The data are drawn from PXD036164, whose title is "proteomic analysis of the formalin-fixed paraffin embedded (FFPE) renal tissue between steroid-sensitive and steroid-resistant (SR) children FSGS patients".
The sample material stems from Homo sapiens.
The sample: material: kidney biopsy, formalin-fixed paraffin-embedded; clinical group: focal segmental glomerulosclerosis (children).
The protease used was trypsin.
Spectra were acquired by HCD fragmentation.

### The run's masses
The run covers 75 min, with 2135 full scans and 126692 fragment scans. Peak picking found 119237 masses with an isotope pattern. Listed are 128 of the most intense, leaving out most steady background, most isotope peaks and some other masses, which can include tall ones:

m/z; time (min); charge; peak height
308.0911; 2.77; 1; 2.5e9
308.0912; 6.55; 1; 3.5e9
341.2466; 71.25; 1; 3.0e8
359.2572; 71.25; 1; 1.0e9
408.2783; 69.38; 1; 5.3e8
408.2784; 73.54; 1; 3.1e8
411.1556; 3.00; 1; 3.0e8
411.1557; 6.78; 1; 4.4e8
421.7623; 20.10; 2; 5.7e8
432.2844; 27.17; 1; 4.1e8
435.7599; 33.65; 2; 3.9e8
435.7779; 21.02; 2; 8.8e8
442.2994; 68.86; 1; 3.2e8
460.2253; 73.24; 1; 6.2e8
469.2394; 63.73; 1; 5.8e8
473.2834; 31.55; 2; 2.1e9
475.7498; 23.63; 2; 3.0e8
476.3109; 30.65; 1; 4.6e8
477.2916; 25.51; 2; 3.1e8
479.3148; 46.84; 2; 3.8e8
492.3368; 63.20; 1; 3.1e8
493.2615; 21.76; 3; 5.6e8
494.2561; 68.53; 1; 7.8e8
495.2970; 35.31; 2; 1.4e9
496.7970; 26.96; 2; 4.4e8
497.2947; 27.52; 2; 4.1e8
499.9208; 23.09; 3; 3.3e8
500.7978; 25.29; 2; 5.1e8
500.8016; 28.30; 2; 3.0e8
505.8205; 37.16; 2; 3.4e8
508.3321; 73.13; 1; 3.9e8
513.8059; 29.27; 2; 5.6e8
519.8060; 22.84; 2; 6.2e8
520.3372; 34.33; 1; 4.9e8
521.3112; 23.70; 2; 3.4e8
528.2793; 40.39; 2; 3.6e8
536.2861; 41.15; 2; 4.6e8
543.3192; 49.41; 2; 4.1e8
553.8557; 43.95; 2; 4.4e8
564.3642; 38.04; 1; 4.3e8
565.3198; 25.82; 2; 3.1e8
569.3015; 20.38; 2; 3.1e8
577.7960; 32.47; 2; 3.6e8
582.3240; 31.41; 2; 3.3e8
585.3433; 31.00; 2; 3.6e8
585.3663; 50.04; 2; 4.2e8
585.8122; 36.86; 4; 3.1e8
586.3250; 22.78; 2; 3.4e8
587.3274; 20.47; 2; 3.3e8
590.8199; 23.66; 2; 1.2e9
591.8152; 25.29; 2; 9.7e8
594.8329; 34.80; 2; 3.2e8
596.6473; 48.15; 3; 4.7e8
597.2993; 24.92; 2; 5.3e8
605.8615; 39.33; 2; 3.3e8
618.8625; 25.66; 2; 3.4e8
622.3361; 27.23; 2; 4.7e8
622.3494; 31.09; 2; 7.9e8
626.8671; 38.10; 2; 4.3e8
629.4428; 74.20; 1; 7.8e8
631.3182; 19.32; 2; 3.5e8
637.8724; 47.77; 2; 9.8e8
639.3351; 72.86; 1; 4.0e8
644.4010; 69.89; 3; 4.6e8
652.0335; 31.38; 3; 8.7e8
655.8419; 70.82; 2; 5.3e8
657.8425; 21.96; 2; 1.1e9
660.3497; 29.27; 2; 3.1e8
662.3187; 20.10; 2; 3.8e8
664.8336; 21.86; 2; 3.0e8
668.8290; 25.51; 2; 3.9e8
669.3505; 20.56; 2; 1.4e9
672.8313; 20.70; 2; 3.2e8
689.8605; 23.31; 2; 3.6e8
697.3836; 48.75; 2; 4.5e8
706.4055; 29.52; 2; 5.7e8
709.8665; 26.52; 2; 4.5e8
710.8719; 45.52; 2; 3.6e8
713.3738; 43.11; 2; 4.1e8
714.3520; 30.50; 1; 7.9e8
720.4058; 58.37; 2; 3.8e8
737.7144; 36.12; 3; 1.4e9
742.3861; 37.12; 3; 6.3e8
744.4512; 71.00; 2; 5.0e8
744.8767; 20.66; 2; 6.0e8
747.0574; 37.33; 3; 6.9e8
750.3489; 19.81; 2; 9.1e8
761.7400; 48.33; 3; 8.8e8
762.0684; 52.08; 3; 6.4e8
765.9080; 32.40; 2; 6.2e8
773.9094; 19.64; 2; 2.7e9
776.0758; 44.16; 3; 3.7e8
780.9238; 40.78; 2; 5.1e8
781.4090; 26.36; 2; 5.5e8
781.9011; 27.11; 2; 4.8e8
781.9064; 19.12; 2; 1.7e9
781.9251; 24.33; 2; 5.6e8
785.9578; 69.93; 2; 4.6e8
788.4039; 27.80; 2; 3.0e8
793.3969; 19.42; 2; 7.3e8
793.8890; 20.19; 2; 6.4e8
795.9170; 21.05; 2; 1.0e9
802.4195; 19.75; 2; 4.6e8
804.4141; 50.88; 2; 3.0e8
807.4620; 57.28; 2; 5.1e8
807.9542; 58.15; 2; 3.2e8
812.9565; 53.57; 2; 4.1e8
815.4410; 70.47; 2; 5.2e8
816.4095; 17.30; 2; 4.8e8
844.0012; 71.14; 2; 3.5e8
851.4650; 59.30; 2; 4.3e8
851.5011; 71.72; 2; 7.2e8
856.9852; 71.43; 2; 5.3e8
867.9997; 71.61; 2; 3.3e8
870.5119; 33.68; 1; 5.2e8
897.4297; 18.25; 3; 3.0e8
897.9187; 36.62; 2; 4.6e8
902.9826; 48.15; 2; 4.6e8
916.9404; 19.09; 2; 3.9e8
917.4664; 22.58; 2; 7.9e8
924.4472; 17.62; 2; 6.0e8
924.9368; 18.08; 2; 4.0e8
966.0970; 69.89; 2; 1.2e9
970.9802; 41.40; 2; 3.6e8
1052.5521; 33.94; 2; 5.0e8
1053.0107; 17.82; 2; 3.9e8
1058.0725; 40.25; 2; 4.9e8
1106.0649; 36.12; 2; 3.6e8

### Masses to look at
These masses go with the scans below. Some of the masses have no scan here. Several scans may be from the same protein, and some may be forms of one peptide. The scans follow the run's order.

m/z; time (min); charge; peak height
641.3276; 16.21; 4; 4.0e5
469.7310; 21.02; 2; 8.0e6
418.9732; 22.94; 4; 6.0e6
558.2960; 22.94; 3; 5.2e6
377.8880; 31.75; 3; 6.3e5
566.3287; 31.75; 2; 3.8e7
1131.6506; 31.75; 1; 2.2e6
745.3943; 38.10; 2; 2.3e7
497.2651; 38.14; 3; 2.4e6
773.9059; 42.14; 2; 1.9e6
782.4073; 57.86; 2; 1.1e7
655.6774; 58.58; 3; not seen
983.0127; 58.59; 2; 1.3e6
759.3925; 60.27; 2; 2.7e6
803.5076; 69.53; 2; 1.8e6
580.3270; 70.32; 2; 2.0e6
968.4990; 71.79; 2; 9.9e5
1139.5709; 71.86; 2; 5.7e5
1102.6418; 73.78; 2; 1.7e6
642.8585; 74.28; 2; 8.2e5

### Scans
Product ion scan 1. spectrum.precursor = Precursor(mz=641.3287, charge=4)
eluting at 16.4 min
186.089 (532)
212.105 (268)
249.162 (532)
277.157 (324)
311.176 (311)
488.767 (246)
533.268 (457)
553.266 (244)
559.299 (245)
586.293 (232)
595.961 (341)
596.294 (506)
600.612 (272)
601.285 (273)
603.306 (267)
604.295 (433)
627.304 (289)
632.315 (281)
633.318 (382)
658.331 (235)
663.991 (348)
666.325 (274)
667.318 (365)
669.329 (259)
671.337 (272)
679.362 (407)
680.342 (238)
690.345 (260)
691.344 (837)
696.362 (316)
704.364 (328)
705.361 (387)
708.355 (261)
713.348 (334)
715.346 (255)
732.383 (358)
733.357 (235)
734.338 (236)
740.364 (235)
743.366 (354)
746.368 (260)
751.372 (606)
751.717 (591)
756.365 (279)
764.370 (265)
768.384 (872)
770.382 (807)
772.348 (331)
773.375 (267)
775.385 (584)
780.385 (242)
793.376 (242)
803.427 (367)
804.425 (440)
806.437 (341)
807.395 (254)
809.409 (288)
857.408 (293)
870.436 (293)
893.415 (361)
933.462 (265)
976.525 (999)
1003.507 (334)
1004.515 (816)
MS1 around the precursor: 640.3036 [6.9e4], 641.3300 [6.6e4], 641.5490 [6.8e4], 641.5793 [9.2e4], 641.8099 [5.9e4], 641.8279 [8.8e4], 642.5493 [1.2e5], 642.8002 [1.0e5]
Peptide: no peptide assigned

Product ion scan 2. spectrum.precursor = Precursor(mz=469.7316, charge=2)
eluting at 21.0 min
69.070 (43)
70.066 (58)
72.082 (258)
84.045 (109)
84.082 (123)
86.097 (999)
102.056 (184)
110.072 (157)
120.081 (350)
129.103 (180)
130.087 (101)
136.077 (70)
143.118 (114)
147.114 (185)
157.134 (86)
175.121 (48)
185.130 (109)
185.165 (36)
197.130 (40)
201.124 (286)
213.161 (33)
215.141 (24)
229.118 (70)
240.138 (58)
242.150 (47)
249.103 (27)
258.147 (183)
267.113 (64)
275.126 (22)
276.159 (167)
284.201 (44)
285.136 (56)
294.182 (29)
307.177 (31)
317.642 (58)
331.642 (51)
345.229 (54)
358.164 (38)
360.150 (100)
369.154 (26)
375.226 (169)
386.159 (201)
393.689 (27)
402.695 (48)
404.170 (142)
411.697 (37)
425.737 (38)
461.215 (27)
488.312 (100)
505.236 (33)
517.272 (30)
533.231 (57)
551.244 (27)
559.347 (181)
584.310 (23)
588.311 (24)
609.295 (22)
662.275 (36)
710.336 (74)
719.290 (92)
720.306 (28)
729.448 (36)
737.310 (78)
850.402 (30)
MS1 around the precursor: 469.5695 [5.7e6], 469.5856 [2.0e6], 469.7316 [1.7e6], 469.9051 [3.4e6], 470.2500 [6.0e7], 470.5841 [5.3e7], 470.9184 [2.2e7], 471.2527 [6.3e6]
Peptide: DITDEAFK - very likely, 95%
Labelled peaks: [(86.097, "immonium L/I"), (120.081, "immonium F"), (201.124, "a2+"), (147.114, "y1+"), (102.056, "immonium E"), (129.103, "y1-H2O+"), (84.082, "immonium K-NH3"), (84.045, "immonium E-H2O"), (130.087, "y1-NH3+"), (710.336, "y6+"), (229.118, "b2+"), (294.182, "y2+"), (461.215, "prec-NH3++"), (609.295, "y5+")]
Probable second peptide in the scan: EHHFEGIALVEK, 3+, precursor 470.25. Ions: y3+ 375.226, b3+ 404.170, y4+ 488.312, y5+ 559.347, y7+ 729.448

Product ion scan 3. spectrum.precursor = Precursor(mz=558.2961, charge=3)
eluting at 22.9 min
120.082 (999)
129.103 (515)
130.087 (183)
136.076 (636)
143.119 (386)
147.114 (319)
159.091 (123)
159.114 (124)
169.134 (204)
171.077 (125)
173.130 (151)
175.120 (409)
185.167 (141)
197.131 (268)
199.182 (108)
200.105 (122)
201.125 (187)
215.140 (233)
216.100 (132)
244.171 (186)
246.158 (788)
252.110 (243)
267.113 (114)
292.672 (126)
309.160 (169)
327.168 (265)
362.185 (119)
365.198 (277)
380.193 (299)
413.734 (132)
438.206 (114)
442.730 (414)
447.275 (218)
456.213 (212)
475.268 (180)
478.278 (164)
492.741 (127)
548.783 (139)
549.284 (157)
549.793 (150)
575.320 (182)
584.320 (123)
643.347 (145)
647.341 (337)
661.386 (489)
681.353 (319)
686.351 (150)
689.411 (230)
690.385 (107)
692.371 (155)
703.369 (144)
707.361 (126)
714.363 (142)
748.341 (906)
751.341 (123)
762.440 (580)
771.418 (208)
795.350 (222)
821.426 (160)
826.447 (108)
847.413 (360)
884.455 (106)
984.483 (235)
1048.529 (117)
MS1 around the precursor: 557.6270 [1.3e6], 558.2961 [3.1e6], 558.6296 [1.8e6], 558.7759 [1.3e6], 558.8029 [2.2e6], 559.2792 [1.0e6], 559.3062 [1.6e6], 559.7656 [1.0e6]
Peptide: LEHPVLHVSWNDAR - near certain, 99%
Labelled peaks: [(748.341, "y6+"), (246.158, "y2+"), (175.120, "y1+"), (847.413, "y7+"), (647.341, "y11++"), (380.193, "b3+"), (984.483, "y8+"), (215.140, "a2+"), (689.411, "b6+"), (447.275, "internal-HPVL"), (549.284, "y9++"), (714.363, "b12++"), (413.734, "b7++"), (492.741, "y8++"), (707.361, "y12-NH3++"), (159.091, "immonium W"), (362.185, "b3-H2O+")]

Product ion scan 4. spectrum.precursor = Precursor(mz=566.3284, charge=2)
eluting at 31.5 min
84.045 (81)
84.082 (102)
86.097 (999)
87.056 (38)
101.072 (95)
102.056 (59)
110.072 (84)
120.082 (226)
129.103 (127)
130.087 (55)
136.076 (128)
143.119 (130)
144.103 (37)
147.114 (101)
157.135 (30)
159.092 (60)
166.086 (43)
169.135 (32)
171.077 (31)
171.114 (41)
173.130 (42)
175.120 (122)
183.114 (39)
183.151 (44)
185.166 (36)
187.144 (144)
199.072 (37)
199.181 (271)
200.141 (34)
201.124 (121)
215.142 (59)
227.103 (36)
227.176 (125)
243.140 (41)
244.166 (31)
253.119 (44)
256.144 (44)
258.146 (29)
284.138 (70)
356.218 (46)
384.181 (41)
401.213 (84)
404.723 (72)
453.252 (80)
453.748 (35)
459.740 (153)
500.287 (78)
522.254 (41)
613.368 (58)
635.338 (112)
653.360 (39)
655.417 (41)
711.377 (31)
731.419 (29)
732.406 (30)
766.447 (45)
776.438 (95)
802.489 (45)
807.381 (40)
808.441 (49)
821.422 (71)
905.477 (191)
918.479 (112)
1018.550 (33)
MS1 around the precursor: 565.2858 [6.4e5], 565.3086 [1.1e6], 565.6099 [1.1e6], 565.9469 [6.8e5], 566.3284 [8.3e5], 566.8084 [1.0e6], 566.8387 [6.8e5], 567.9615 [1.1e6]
Peptide: IIEYLVPER - near certain, 99%
Labelled peaks: [(86.097, "immonium L/I"), (199.181, "a2+"), (905.477, "y7+"), (136.076, "immonium Y"), (227.176, "b2+"), (175.120, "y1+"), (776.438, "y6+"), (401.213, "y3+"), (84.045, "immonium E-H2O"), (500.287, "y4+"), (102.056, "immonium E"), (613.368, "y5+"), (356.218, "b3+"), (384.181, "y3-NH3+"), (227.103, "internal-PE"), (1018.550, "y8+"), (731.419, "b6+")]

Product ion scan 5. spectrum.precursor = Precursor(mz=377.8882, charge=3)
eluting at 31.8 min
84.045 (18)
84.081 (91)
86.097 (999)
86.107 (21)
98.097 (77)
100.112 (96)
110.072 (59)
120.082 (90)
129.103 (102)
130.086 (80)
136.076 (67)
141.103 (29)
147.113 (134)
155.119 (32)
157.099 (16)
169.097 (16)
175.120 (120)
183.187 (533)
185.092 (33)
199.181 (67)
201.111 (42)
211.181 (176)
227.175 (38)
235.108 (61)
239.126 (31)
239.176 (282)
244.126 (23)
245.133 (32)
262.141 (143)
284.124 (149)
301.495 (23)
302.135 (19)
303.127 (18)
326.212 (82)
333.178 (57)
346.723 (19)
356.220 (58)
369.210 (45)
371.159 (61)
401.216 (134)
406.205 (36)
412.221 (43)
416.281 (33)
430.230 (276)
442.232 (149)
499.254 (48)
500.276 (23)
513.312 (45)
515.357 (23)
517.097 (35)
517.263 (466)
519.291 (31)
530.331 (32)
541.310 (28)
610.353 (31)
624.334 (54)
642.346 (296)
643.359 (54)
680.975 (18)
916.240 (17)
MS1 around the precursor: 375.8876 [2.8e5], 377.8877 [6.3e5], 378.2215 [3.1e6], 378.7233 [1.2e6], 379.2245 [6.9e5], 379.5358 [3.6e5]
Same neutral mass as scan 4, in a different charge state and at about the same time. Recurring here: scan 4's b2+, b3+, y1+ and y3+.
Peptide: IIEYLVPER - very likely, 95%
Labelled peaks: [(86.097, "immonium L/I"), (401.216, "y3+"), (175.120, "y1+"), (136.076, "immonium Y"), (199.181, "a2+"), (356.220, "b3+"), (201.111, "y3++"), (227.175, "b2+"), (84.045, "immonium E-H2O")]

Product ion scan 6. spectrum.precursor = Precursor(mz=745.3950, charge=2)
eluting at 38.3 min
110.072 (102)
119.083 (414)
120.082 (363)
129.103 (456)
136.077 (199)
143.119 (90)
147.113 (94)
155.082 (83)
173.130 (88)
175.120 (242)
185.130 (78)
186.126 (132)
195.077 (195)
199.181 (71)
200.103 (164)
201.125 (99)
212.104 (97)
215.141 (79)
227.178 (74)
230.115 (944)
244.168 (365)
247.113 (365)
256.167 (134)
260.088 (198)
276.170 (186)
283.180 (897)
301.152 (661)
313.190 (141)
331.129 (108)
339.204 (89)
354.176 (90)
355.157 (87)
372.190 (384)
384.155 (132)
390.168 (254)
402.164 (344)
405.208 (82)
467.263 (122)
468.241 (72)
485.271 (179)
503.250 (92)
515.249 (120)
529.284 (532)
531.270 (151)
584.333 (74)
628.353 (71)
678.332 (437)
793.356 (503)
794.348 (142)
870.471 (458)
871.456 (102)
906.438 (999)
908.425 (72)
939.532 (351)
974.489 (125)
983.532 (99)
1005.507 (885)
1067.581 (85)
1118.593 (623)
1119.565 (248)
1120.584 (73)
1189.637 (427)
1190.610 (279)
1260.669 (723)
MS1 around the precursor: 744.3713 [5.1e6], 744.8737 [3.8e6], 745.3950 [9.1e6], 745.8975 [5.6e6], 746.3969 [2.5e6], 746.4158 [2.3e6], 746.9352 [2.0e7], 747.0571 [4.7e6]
Peptide: TQAALVLDC(+57.02)LETR - near certain, 99%
Labelled peaks: [(906.438, "y7+"), (230.115, "b2+"), (1005.507, "y8+"), (1260.669, "y11+"), (301.152, "b3+"), (1118.593, "y9+"), (793.356, "y6+"), (678.332, "y5+"), (1189.637, "y10+"), (372.190, "b4+"), (175.120, "y1+"), (276.170, "y2+"), (485.271, "b5+"), (200.103, "internal-QA"), (256.167, "internal-AAL"), (467.263, "b5-H2O+"), (212.104, "b2-H2O+"), (354.176, "b4-H2O+"), (405.208, "y3+"), (185.130, "internal-AL"), (468.241, "b5-NH3+")]

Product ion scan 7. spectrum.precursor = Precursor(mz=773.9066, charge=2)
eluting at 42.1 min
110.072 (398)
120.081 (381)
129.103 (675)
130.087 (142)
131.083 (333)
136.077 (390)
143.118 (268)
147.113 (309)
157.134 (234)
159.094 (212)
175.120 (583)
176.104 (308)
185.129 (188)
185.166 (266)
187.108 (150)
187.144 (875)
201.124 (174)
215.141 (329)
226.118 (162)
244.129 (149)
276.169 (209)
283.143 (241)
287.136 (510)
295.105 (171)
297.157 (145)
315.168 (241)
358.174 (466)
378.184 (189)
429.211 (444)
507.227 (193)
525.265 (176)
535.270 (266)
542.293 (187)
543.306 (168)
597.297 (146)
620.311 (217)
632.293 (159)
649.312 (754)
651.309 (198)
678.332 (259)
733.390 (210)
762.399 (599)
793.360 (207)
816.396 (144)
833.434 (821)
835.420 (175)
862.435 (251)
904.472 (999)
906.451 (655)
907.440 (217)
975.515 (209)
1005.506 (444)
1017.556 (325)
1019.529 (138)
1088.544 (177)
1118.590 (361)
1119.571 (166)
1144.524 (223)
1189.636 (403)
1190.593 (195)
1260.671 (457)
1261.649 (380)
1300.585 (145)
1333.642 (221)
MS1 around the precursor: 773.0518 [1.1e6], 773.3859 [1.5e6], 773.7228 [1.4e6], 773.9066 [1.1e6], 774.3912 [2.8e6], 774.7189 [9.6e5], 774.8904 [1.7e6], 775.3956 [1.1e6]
Against scan 6, this peptide measures about 57.02 Da heavier. Recurring here: scan 6's y2+, y5+, y6+, y7+, y8+, y9+, y10+ and y11+. Shifted by that mass: scan 6's b2+ to 287.136, b3+ to 358.174, b4+ to 429.211, b5+ to 542.293.
Peptide: (+57.02)-TQAALVLDC(+57.02)LETR - likely, 70%
Labelled peaks: [(906.451, "y7+"), (175.120, "y1+"), (287.136, "b2+"), (358.174, "b3+"), (1260.671, "y11+"), (1005.506, "y8+"), (429.211, "b4+"), (1189.636, "y10+"), (1118.590, "y9+"), (131.083, "a1+"), (678.332, "y5+"), (276.169, "y2+"), (793.360, "y6+"), (542.293, "b5+"), (525.265, "b5-NH3+")]

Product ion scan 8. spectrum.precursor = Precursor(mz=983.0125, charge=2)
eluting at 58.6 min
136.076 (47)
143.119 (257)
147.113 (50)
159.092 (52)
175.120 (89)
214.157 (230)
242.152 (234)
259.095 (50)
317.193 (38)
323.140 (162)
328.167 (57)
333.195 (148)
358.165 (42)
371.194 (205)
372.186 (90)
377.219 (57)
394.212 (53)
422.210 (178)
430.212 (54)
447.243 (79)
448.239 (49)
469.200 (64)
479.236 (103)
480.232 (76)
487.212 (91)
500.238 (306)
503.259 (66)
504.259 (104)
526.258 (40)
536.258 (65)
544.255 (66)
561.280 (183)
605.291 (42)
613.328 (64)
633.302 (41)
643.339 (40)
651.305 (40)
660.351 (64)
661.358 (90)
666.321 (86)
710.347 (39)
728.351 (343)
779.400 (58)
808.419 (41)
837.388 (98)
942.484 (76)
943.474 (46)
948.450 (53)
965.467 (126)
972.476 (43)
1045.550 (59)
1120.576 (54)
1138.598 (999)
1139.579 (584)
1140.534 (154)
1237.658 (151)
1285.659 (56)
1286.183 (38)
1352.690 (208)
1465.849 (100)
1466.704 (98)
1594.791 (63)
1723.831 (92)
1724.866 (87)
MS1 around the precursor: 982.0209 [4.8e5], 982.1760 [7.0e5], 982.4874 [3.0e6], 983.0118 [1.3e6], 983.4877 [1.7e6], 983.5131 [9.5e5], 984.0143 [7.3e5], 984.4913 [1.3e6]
Peptide: (+57.02)-LAEELDVPVYLYGEAAR - likely, 70%
Labelled peaks: [(1138.598, "y10+"), (728.351, "b6+"), (500.238, "b4+"), (143.119, "a1+"), (242.152, "b2+"), (214.157, "a2+"), (1352.690, "y12+"), (371.194, "b3+"), (561.280, "y10-NH3++"), (1237.658, "y11+"), (1723.831, "y15+"), (175.120, "y1+"), (666.321, "y6+"), (942.484, "y8+"), (503.259, "y5+"), (613.328, "b5+"), (1594.791, "y14+"), (779.400, "y7+"), (1120.576, "y10-H2O+"), (259.095, "internal-EE"), (136.076, "immonium Y"), (710.347, "b6-H2O+"), (317.193, "y3+")]

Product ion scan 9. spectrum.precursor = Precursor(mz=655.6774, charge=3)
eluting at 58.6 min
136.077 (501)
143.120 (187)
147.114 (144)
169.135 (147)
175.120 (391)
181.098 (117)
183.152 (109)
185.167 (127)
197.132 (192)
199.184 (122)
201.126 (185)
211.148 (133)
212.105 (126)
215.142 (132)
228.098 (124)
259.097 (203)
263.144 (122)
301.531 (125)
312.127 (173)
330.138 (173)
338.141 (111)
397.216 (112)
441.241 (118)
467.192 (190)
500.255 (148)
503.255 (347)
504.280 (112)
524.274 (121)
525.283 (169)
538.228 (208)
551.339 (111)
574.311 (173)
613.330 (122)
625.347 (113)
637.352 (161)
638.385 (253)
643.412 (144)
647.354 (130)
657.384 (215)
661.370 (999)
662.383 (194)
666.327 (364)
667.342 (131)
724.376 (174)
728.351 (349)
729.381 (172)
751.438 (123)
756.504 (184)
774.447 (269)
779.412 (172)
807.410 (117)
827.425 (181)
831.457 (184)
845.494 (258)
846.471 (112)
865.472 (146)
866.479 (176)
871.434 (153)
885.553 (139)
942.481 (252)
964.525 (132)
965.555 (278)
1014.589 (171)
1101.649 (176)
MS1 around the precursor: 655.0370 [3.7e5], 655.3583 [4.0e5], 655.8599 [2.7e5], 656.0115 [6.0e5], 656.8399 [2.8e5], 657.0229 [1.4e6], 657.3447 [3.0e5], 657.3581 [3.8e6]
Peptide: (+57.02)-LAEELDVPVYLYGEAAR - toss-up, 60%
Labelled peaks: [(136.077, "immonium Y"), (175.120, "y1+"), (666.327, "y6+"), (728.351, "b6+"), (503.255, "y5+"), (942.481, "y8+"), (143.120, "a1+"), (827.425, "b7+"), (724.376, "y13-H2O++"), (779.412, "y7+"), (613.330, "b5+")]

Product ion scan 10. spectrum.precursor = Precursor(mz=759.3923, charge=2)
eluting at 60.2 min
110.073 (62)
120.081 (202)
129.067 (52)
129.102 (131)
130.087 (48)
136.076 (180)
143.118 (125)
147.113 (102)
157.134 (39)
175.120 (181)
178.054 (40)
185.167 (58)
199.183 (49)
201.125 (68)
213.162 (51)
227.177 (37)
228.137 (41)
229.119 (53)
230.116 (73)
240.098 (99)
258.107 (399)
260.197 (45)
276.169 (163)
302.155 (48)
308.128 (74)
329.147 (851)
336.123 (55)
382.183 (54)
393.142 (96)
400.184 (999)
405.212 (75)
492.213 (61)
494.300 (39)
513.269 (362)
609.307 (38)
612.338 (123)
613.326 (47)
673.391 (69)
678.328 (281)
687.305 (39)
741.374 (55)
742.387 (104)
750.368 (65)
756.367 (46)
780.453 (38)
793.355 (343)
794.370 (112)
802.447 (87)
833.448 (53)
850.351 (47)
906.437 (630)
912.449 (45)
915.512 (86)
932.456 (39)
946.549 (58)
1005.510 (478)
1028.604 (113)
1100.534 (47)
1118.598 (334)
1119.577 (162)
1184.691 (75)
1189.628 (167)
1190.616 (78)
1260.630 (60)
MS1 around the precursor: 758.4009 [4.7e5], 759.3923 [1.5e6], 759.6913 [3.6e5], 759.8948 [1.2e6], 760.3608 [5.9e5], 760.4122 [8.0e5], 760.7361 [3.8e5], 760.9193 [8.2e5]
Relative to scan 6, this peptide measures about 27.99 Da heavier. Shared peaks include scan 6's y2+, y3+, y5+, y6+, y7+, y8+, y9+ and y10+. Moved by the same mass: that scan's b2+ to 258.107, b3+ to 329.147, b4+ to 400.184, b5+ to 513.269.
Peptide: (+27.99)-TQAALVLDC(+57.02)LETR - very likely, 90%
Labelled peaks: [(400.184, "b4+"), (329.147, "b3+"), (906.437, "y7+"), (1005.510, "y8+"), (258.107, "b2+"), (513.269, "b5+"), (793.355, "y6+"), (1118.598, "y9+"), (678.328, "y5+"), (175.120, "y1+"), (1189.628, "y10+"), (276.169, "y2+"), (612.338, "b6+"), (240.098, "b2-H2O+"), (405.212, "y3+"), (230.116, "a2+"), (201.125, "internal-LD-CO"), (185.167, "internal-LV-CO"), (229.119, "internal-LD"), (213.162, "internal-LV")]

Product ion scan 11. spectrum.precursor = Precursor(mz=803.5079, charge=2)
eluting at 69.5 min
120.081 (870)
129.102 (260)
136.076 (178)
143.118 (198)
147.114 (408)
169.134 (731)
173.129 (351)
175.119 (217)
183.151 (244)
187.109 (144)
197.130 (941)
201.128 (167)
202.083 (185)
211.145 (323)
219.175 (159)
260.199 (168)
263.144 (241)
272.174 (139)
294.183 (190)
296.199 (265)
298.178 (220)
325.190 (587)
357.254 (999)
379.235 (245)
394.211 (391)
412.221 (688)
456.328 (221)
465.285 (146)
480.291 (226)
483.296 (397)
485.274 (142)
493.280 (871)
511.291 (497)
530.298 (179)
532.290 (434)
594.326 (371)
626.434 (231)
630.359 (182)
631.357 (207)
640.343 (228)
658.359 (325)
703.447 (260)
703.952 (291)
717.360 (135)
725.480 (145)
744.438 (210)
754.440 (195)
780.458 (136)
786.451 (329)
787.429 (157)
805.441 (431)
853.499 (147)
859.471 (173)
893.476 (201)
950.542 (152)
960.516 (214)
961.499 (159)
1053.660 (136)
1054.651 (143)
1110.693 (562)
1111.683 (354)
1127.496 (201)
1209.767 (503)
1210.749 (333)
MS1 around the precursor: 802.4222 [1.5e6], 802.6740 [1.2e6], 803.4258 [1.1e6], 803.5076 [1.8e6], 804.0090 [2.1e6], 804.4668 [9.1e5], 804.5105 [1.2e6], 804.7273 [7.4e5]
Peptide: SLPVVGSQLVGLVPLK - near certain, 99%
Labelled peaks: [(357.254, "y3+"), (1110.693, "y11+"), (1209.767, "y12+"), (147.114, "y1+"), (173.129, "a2+"), (703.952, "y14++ 13C"), (296.199, "internal-PVV"), (129.102, "y1-H2O+"), (703.447, "y14++"), (379.235, "b4-H2O+"), (626.434, "y6+"), (298.178, "b3+"), (260.199, "y2+"), (201.128, "b2+")]

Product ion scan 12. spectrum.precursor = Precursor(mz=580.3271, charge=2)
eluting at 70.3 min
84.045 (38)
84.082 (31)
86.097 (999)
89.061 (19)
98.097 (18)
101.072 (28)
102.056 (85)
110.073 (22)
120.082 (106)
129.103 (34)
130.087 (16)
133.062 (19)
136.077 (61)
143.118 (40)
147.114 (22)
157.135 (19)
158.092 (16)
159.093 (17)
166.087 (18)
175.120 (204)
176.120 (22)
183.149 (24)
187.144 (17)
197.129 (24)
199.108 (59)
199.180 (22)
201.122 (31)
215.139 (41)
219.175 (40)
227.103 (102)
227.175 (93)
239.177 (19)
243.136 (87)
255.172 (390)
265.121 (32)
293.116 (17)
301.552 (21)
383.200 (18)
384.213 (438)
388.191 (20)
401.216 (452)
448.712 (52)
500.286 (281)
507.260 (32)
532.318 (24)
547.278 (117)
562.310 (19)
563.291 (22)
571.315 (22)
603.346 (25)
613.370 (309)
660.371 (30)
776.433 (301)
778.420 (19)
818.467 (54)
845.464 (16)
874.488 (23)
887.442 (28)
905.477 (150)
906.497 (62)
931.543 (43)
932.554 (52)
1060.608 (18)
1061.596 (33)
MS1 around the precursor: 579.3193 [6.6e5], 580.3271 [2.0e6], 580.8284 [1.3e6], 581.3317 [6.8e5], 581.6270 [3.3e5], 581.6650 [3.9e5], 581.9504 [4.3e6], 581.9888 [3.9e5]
Relative to scan 5, the neutral mass is about 28.00 Da heavier. The peaks in common include scan 5's y1+ and y3+. Shifted by that mass: scan 5's b2+ to 255.172, b3+ to 384.213.
Peptide: (+27.99)-IIEYLVPER - very likely, 90%
Labelled peaks: [(86.097, "immonium L/I"), (401.216, "y3+"), (384.213, "b3+"), (255.172, "b2+"), (613.370, "y5+"), (776.433, "y6+"), (500.286, "y4+"), (175.120, "y1+"), (905.477, "y7+"), (547.278, "b4+"), (227.103, "internal-PE"), (227.175, "a2+"), (243.136, "internal-IE"), (102.056, "immonium E"), (136.077, "immonium Y"), (199.108, "internal-PE-CO"), (215.139, "internal-IE-CO"), (84.045, "immonium E-H2O"), (265.121, "internal-EY-CO"), (197.129, "internal-VP"), (571.315, "prec-H2O++"), (293.116, "internal-EY"), (158.092, "y1-NH3+")]

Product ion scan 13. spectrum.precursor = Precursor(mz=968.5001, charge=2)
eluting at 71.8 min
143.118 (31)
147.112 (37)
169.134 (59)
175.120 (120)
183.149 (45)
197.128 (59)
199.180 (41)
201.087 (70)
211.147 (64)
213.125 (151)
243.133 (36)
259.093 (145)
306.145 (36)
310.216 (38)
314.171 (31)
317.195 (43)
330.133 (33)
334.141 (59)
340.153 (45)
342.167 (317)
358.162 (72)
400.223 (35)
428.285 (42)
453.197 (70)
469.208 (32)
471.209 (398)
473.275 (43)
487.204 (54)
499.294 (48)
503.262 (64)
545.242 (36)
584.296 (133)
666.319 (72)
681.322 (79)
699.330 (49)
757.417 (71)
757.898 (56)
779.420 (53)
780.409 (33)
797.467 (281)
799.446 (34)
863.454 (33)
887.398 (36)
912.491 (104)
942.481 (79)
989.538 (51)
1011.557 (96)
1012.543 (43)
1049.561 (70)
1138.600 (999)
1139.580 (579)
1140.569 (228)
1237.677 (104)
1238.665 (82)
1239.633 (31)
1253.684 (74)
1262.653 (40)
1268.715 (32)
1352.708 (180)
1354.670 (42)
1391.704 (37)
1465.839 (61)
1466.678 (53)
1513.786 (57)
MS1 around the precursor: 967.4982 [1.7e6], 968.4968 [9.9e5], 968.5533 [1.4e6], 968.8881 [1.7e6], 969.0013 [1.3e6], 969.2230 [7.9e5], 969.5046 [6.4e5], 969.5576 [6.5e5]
Peptide: (+27.99)-LAEELDVPVYLYGEAAR - very likely, 90%
Labelled peaks: [(1138.600, "y10+"), (1139.580, "b10-H2O+"), (471.209, "b4+"), (342.167, "b3+"), (1352.708, "y12+"), (213.125, "b2+"), (259.093, "internal-EE"), (584.296, "b5+"), (175.120, "y1+"), (1237.677, "y11+"), (681.322, "b6-H2O+"), (942.481, "y8+"), (666.319, "y6+"), (358.162, "internal-ELD"), (201.087, "internal-AE"), (453.197, "b4-H2O+"), (503.262, "y5+"), (197.128, "internal-VP"), (169.134, "internal-VP-CO"), (487.204, "internal-EELD"), (779.420, "y7+"), (699.330, "b6+"), (340.153, "internal-ELD-H2O"), (317.195, "y3+"), (330.133, "internal-AEE"), (314.171, "a3+")]

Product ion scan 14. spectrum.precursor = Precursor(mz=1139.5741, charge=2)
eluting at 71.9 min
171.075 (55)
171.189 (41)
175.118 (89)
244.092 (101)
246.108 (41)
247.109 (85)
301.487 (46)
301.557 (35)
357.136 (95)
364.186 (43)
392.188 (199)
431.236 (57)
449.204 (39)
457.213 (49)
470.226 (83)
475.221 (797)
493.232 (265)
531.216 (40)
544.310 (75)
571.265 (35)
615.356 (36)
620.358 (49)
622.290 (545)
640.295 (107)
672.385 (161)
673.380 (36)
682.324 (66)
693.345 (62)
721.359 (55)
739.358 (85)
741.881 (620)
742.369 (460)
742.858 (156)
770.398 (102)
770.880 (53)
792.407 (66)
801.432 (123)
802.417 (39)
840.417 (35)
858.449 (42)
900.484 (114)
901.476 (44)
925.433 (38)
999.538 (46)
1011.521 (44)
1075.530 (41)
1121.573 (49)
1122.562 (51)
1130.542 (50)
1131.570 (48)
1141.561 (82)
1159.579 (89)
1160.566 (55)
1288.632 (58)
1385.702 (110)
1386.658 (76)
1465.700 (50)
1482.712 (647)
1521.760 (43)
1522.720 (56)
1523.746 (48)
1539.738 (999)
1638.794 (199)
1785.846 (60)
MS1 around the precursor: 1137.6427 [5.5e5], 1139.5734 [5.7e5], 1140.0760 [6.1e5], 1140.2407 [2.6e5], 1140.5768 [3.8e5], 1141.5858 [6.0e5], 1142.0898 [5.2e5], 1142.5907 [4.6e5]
Peptide: (+27.99)-TVYTFVGPPEC(+57.02)VVEGALNAAR - very likely, 85%
Labelled peaks: [(1539.738, "y15+"), (475.221, "b4-H2O+"), (1482.712, "y14+"), (741.881, "y14++"), (622.290, "b5-H2O+"), (493.232, "b4+"), (392.188, "b3+"), (1638.794, "y16+"), (672.385, "y7+"), (801.432, "y8+"), (900.484, "y9+"), (1385.702, "y13+"), (640.295, "b5+"), (770.398, "y15++"), (175.118, "y1+"), (1159.579, "y11+"), (739.358, "b6+"), (1141.561, "y11-H2O+"), (544.310, "y5+"), (682.324, "internal-PPEC(+57.02)VV"), (693.345, "y13++"), (1288.632, "y12+"), (431.236, "y4+"), (1522.720, "y15-NH3+"), (721.359, "b6-H2O+"), (1130.542, "prec-H2O++"), (1465.700, "y14-NH3+"), (1521.760, "y15-H2O+"), (364.186, "a3+"), (615.356, "y6+")]

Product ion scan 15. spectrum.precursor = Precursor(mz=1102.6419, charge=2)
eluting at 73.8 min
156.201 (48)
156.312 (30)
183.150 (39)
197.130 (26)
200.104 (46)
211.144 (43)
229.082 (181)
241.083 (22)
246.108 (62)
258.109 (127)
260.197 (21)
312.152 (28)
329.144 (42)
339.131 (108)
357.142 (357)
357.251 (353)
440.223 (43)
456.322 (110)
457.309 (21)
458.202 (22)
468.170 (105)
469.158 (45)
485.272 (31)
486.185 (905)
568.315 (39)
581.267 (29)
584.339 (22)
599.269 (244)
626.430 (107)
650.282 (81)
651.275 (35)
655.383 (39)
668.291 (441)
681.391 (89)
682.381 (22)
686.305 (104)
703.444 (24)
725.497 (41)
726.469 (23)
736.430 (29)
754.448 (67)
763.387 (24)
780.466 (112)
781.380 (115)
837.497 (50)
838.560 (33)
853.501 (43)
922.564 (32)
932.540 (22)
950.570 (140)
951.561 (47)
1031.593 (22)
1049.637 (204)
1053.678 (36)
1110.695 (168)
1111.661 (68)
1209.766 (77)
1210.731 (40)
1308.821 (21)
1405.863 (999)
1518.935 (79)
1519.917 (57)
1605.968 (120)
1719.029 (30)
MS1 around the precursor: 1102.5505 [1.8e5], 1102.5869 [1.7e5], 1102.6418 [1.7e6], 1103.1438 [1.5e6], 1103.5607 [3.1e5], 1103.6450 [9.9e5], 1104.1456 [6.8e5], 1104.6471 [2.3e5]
Against scan 11, this peptide measures about 598.27 Da heavier. Shared peaks include scan 11's y2+, y3+, y6+, y11+, y12+ and y14++.
Peptide: (+27.99)-EAQELSLPVVGSQLVGLVPLK - very likely, 90%
Labelled peaks: [(1405.863, "y14+"), (486.185, "b4+"), (668.291, "b6-H2O+"), (357.142, "b3+"), (357.251, "y3+"), (599.269, "b5+"), (229.082, "b2+"), (1110.695, "y11+"), (258.109, "internal-QE"), (1605.968, "y16+"), (781.380, "b7-H2O+"), (456.322, "y4+"), (339.131, "b3-H2O+"), (626.430, "y6+"), (468.170, "b4-H2O+"), (686.305, "b6+"), (1518.935, "y15+"), (1209.766, "y12+"), (200.104, "internal-AQ"), (469.158, "b4-NH3+"), (211.144, "internal-LP"), (329.144, "a3+"), (725.497, "y7+"), (568.315, "internal-PVVGSQ"), (183.150, "internal-LP-CO"), (1053.678, "y10+"), (838.560, "y8+"), (581.267, "b5-H2O+"), (197.130, "internal-PV"), (703.444, "y14++"), (1308.821, "y13+"), (260.197, "y2+")]

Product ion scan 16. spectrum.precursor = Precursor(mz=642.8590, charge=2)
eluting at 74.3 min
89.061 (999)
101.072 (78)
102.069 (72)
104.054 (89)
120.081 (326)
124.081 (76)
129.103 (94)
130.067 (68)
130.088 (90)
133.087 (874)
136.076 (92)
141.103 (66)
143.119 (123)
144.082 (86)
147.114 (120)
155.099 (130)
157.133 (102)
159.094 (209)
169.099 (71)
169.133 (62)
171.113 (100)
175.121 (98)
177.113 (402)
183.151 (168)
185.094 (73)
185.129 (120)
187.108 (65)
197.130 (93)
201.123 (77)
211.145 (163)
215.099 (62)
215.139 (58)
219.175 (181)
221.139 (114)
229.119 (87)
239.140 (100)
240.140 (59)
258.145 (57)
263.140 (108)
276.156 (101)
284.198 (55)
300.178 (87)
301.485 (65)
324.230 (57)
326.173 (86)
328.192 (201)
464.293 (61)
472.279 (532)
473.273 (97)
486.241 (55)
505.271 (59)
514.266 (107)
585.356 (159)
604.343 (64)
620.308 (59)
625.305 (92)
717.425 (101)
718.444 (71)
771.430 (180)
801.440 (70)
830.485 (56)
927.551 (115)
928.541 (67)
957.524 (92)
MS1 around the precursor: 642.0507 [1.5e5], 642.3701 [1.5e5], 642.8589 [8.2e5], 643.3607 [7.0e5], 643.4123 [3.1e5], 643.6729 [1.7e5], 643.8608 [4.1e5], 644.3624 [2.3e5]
Peptide: (+27.99)-SVLWWLPVEK - likely, 80%
Labelled peaks: [(472.279, "y4+"), (159.094, "immonium W"), (328.192, "b3+"), (771.430, "y6+"), (585.356, "y5+"), (147.114, "y1+"), (514.266, "b4+"), (276.156, "y2+"), (129.103, "y1-H2O+"), (957.524, "y7+"), (130.088, "y1-NH3+"), (326.173, "internal-PVE"), (187.108, "a2+"), (215.099, "b2+"), (258.145, "y2-H2O+")]

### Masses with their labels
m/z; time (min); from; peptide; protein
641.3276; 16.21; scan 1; unlabelled; -
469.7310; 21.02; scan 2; DITDEAFK; FTCD
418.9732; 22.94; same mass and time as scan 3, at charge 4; LEHPVLHVSWNDAR; SUMF2
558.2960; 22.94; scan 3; LEHPVLHVSWNDAR; SUMF2
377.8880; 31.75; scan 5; IIEYLVPER; FTCD
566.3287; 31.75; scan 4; IIEYLVPER; FTCD
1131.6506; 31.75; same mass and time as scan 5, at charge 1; IIEYLVPER; FTCD
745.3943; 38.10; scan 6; TQAALVLDC(+57.02)LETR; FTCD
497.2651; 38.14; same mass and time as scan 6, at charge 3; TQAALVLDC(+57.02)LETR; FTCD
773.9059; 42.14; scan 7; (+57.02)-TQAALVLDC(+57.02)LETR (uncertain); FTCD, if the peptide is right
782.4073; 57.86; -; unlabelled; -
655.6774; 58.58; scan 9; (+57.02)-LAEELDVPVYLYGEAAR (uncertain); FTCD, if the peptide is right
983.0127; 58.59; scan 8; (+57.02)-LAEELDVPVYLYGEAAR (uncertain); FTCD, if the peptide is right
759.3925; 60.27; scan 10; (+27.99)-TQAALVLDC(+57.02)LETR; FTCD
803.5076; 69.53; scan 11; SLPVVGSQLVGLVPLK; FTCD
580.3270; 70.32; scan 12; (+27.99)-IIEYLVPER; FTCD
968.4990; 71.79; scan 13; (+27.99)-LAEELDVPVYLYGEAAR; FTCD
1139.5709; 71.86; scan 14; (+27.99)-TVYTFVGPPEC(+57.02)VVEGALNAAR; FTCD
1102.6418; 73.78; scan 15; (+27.99)-EAQELSLPVVGSQLVGLVPLK; FTCD
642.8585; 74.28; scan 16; (+27.99)-SVLWWLPVEK (uncertain); SUMF2, if the peptide is right

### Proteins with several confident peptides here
- Scans 2, 4, 5, 6, 10, 11, 12, 13, 14 and 15: 7 peptides of Formimidoyltransferase-cyclodeaminase (FTCD, O95954). These scans cover residues 47-67, 115-131, 256-276, 321-329, 504-511 and 527-539 of its 541 residues. Scans 7, 8 and 9 may belong here too.